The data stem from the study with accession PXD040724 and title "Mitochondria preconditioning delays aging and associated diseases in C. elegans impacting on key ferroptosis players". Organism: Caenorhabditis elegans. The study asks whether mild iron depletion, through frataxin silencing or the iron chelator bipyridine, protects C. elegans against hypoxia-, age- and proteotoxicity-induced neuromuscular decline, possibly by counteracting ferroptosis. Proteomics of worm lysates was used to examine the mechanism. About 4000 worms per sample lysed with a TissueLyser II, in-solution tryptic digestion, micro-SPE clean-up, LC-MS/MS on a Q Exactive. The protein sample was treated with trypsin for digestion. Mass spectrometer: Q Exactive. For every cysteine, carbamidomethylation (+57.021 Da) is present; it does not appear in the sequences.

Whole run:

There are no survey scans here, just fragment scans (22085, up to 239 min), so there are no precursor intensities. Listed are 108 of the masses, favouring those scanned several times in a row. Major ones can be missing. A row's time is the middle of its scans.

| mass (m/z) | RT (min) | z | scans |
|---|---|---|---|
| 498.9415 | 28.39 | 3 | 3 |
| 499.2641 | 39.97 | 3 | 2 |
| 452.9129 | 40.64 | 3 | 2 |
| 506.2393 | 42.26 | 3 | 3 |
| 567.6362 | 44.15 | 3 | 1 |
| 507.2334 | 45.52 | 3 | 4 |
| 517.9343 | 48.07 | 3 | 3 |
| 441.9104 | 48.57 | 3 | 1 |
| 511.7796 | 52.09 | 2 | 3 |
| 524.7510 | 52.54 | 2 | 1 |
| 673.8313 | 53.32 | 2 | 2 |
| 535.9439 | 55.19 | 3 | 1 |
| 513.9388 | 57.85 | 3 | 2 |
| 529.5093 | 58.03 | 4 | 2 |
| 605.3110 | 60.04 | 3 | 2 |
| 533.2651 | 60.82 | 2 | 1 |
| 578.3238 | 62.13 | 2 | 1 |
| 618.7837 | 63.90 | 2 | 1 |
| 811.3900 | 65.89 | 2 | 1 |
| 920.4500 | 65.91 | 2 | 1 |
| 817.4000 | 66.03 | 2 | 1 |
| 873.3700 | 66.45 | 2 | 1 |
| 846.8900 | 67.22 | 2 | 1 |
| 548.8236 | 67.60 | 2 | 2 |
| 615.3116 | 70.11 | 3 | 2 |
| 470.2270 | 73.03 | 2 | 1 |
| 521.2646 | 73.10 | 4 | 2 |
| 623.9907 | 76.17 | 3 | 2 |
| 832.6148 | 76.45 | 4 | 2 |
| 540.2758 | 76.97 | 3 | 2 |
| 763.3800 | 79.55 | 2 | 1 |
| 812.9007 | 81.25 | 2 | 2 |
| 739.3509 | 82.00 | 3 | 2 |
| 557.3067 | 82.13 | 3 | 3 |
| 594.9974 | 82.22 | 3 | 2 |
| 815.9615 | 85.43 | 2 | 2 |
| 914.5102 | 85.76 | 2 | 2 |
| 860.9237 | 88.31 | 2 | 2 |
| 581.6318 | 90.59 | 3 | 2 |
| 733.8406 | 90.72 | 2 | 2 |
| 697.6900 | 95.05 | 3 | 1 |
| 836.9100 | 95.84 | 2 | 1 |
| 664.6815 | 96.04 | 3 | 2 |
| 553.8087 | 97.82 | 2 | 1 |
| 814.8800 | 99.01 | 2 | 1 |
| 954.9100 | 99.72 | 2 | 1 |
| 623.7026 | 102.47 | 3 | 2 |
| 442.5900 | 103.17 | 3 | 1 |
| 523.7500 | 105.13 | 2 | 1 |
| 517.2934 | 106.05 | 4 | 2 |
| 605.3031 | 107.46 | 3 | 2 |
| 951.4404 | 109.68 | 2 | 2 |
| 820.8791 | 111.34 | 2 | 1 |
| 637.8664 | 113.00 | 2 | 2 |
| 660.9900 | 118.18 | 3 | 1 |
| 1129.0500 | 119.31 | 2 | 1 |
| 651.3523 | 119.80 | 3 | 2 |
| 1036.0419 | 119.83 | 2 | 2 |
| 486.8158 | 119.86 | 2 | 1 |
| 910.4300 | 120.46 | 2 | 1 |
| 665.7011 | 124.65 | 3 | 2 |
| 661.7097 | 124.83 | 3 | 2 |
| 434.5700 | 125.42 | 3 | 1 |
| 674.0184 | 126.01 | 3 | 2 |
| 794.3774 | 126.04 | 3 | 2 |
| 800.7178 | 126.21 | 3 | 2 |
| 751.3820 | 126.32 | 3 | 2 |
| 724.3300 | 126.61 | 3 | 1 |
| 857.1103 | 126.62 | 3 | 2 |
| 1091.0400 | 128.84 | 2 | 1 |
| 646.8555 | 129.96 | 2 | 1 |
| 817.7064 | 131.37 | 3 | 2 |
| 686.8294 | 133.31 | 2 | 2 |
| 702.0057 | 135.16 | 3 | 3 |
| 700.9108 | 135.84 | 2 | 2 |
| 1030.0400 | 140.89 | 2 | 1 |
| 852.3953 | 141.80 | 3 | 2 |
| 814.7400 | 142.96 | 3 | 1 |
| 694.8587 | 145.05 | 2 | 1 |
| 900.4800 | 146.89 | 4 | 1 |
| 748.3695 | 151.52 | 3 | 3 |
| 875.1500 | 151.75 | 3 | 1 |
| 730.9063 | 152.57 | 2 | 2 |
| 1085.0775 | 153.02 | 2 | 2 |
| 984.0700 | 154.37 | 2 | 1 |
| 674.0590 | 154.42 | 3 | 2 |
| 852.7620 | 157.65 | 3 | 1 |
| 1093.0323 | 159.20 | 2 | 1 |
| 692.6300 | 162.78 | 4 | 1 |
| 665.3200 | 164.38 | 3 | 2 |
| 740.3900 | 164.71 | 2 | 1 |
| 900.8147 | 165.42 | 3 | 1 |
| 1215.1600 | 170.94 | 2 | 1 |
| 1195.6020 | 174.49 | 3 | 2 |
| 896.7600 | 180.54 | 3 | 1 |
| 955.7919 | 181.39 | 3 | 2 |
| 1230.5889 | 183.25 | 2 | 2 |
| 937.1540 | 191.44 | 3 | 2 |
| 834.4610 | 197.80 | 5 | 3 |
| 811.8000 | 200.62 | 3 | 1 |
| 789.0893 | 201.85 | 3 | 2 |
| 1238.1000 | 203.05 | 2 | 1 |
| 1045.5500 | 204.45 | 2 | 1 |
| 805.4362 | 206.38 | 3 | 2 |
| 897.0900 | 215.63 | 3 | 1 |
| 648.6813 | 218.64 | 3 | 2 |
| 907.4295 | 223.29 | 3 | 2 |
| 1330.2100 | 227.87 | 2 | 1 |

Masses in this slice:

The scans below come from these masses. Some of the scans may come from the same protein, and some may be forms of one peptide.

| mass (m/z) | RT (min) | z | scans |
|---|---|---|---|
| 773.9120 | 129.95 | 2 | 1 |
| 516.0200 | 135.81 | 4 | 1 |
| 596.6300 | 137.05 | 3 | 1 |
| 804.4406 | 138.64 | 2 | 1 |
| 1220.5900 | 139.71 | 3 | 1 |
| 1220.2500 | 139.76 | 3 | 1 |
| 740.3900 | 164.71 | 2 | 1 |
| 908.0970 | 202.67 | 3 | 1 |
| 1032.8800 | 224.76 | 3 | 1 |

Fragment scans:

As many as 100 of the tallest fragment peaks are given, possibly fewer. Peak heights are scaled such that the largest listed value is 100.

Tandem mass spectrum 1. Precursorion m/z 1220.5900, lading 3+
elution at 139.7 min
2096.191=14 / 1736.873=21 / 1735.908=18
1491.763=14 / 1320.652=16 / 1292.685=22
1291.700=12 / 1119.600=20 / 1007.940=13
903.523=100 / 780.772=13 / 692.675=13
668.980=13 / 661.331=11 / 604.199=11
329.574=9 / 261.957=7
Explained peaks: y9 at 903.523; y11 at 1119.600; y13 at 1291.700; y15 at 1491.763; y17 at 1735.908; b13 at 1320.652
Sequence: GFISKDSVCVAGVCAEDQPFAEATSEPGITFVAAK as its M+1 isotope (60%)
Protein: Aspartic protease 4 (asp-4, Q21966), if the peptide is right

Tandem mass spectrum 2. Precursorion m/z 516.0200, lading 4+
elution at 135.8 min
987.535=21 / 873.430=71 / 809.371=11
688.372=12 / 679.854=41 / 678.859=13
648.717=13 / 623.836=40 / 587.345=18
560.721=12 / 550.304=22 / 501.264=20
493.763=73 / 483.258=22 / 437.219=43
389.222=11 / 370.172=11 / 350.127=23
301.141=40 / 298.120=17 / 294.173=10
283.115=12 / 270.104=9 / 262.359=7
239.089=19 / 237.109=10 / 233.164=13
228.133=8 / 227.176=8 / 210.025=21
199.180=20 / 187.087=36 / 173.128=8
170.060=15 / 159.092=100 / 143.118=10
Explained peaks: y4 at 587.345; y4^2 at 294.173; y7 at 873.430; y7^2 at 437.219; y8^2 at 493.763; y9^2 at 550.304; y10^2 at 623.836; b5 at 501.264; y11-H2O^2 at 678.859; b3-NH3 at 270.104; b4-H2O at 370.172; b5-H2O at 483.258; internal LL-CO at 199.180; internal LL at 227.176; imm(W) at 159.092
Sequence: QASTIWQFLLGNDFHRK (90%)
Protein: Chitinase-like protein C25A8.4 (cht-3, Q18143)

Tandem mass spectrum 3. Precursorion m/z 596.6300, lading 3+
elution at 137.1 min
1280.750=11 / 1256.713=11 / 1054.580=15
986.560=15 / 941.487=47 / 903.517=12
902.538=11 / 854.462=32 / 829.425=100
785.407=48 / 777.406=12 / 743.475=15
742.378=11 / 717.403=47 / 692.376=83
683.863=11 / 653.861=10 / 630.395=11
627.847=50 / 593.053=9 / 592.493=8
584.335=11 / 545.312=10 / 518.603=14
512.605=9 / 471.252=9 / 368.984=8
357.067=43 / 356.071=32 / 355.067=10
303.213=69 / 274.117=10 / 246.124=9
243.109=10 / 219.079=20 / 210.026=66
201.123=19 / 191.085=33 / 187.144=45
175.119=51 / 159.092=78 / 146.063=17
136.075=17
Explained peaks: y1 at 175.119; y2 at 303.213; y5 at 717.403; y6 at 854.462; y7 at 941.487; y7^2 at 471.252; y8 at 1054.580; y9^2 at 584.335; y10^2 at 627.847; y11^2 at 692.376; y12^2 at 785.407; b2 at 219.079; y11-NH3^2 at 683.863; a2 at 191.085; internal SL at 201.123; internal SW-CO at 246.124; internal SW at 274.117; imm(W) at 159.092
Sequence: MSWESLLSHWVEKR (90%)
Protein: Chitinase-like protein C25A8.4 (cht-3, Q18143)

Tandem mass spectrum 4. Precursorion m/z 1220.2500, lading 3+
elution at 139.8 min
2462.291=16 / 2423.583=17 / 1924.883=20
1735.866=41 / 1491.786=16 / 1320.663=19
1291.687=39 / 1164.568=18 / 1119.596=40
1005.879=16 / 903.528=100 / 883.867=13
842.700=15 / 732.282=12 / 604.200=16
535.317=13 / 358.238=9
Explained peaks: y5 at 535.317; y9 at 903.528; y11 at 1119.596; y13 at 1291.687; y15 at 1491.786; y17 at 1735.866; b11 at 1164.568; b13 at 1320.663
Sequence: GFISKDSVCVAGVCAEDQPFAEATSEPGITFVAAK (60%)
Protein: Aspartic protease 4 (asp-4, Q21966), if the peptide is right

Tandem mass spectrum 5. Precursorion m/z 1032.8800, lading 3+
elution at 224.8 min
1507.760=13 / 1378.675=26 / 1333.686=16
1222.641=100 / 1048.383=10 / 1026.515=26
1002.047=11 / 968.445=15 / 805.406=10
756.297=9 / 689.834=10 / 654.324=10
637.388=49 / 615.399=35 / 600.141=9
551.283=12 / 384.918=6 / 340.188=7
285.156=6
Explained peaks: y4 at 551.283; y8 at 1026.515; y10 at 1222.641; b8 at 805.406; b9 at 968.445; b13 at 1378.675; y11-NH3 at 1333.686; internal GVQ at 285.156; internal PEI at 340.188
Sequence: FDGILGMAYPEIAVLGVQPVFNTLFEQK (60%)
Protein: Aspartic protease 4 (asp-4, Q21966), if the peptide is right

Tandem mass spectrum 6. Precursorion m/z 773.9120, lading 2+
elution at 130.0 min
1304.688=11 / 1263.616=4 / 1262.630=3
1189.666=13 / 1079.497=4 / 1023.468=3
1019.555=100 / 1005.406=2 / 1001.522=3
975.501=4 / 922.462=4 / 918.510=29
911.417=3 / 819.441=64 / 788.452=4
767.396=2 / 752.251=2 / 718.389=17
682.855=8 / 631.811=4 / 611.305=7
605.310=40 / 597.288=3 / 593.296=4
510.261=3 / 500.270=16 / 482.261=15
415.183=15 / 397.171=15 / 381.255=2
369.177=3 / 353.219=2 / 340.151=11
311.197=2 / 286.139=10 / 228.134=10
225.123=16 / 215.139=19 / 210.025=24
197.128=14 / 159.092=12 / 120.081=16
Explained peaks: y5 at 605.310; y6 at 718.389; y7 at 819.441; y8 at 918.510; y9 at 1019.555; y11 at 1189.666; y12 at 1304.688; b4 at 415.183; b2-H2O at 225.123; b3-H2O at 340.151; b4-H2O at 397.171; b5-H2O at 510.261; b6-H2O at 611.305; a2 at 215.139; internal LDG at 286.139
Sequence: ELDGITVTLPTMTR (99%)
Protein: 2Fe-2S ferredoxin-type domain-containing protein (fdx-2, Q9NA32)

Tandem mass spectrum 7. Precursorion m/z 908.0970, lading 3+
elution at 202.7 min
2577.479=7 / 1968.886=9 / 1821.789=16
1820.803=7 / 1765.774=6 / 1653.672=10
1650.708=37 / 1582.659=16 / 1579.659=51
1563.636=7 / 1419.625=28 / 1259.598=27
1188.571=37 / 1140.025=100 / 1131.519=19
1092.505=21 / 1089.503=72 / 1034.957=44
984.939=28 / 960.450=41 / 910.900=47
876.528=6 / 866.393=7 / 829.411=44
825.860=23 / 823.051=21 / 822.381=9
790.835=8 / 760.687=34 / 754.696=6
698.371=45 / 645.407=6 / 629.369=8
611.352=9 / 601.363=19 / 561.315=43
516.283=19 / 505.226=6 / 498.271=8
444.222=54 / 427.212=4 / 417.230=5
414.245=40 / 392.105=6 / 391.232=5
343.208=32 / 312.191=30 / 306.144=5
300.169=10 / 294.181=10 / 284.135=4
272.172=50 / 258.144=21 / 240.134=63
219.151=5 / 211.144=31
Explained peaks: y2 at 272.172; y3 at 343.208; y4 at 414.245; y5 at 561.315; y6 at 698.371; y7 at 829.411; y8 at 960.450; y9 at 1089.503; y10 at 1188.571; y11 at 1259.598; y12 at 1419.625; y13 at 1579.659; y14 at 1650.708; y14^2 at 825.860; y16 at 1820.803; y16^2 at 910.900; y18^2 at 1034.957; y20^2 at 1140.025; y21^3 at 822.381; b3 at 258.144; b4 at 444.222; y20-NH3^2 at 1131.519; b3-H2O at 240.134; internal PL at 211.144; internal PLT-H2O at 294.181; internal IW at 300.169; internal TFG at 306.144; internal PLT at 312.191; internal ACC at 392.105; internal WPLT at 498.271; internal PLTFG at 516.283
Sequence: GSIWPLTFGLACCAVEMMHFAAPR (99%)
Protein: Probable NADH dehydrogenase [ubiquinone] iron-sulfur protein 7, mitochondrial (nduf-7, Q94360)

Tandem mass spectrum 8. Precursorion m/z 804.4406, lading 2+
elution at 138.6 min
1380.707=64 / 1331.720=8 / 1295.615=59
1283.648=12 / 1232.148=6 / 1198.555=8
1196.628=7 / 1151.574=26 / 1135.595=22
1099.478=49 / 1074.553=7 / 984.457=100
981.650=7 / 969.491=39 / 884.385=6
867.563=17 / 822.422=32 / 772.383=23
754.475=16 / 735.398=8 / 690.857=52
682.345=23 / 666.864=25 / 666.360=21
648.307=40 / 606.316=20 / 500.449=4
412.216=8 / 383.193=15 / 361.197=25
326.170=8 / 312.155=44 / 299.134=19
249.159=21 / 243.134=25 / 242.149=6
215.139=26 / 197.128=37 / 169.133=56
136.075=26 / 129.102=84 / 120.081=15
Explained peaks: y5 at 735.398; y6 at 822.422; y7 at 969.491; y9 at 1196.628; y10 at 1283.648; y11 at 1380.707; y11^2 at 690.857; y11-NH3^2 at 682.345; internal PSN at 299.134; internal PSNL at 412.216; imm(F) at 120.081
Sequence: KVPSNLFSFWLNR (99%)
Protein: Aspartic protease 4 (asp-4, Q21966)
Likely also present: ELAPVDPDWFYTR, charge 2, m/z 804.89; its peaks: b2 at 243.134; y5 at 772.383; y7 at 984.457; y8 at 1099.478; y9 at 1198.555; y10 at 1295.615

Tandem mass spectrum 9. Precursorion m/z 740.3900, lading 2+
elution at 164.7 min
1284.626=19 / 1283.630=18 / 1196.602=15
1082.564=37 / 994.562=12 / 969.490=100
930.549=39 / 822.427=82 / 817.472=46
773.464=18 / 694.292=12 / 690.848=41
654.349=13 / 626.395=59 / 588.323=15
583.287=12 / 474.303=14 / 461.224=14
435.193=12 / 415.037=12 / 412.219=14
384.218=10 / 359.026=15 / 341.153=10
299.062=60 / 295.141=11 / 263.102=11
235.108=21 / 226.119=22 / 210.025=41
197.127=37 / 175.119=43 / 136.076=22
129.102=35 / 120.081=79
Against scan 8, this peptide measures about 128.10 Da lighter. The peaks in common include that scan's y6, y7, y9, y10 and y11^2.
Explained peaks: y1 at 175.119; y4 at 588.323; y6 at 822.427; y7 at 969.490; y8 at 1082.564; y9 at 1196.602; y10 at 1283.630; y11^2 at 690.848; b2 at 197.127; internal FS at 235.108; internal PSNL at 412.219; imm(F) at 120.081; y10 13C at 1284.626
Sequence: VPSNLFSFWLNR (99%)
Protein: Aspartic protease 4 (asp-4, Q21966)

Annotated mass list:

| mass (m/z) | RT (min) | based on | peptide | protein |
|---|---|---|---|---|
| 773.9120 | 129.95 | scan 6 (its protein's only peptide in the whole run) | ELDGITVTLPTMTR | fdx-2 (rests on one peptide) |
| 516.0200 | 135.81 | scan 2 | QASTIWQFLLGNDFHRK | cht-3 |
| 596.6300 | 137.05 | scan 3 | MSWESLLSHWVEKR | cht-3 |
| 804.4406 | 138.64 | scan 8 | KVPSNLFSFWLNR | asp-4 |
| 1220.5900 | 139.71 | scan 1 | GFISKDSVCVAGVCAEDQPFAEATSEPGITFVAAK as its M+1 isotope (uncertain) | asp-4, if the peptide is right |
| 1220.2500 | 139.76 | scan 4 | GFISKDSVCVAGVCAEDQPFAEATSEPGITFVAAK (uncertain) | asp-4, if the peptide is right |
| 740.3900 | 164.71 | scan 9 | VPSNLFSFWLNR | asp-4 |
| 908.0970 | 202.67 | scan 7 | GSIWPLTFGLACCAVEMMHFAAPR | nduf-7 |
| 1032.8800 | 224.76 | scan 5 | FDGILGMAYPEIAVLGVQPVFNTLFEQK (uncertain) | asp-4, if the peptide is right |

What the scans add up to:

- Scans 2 and 3: 2 peptides of Chitinase-like protein C25A8.4 (cht-3, Q18143). These scans cover residues 448-464 and 576-589 of its 1067 residues.
- Scans 8 and 9: 2 peptides of Aspartic protease 4 (asp-4, Q21966). These scans cover residues 227-239 of its 444 residues. Scans 1, 4 and 5 may belong here too.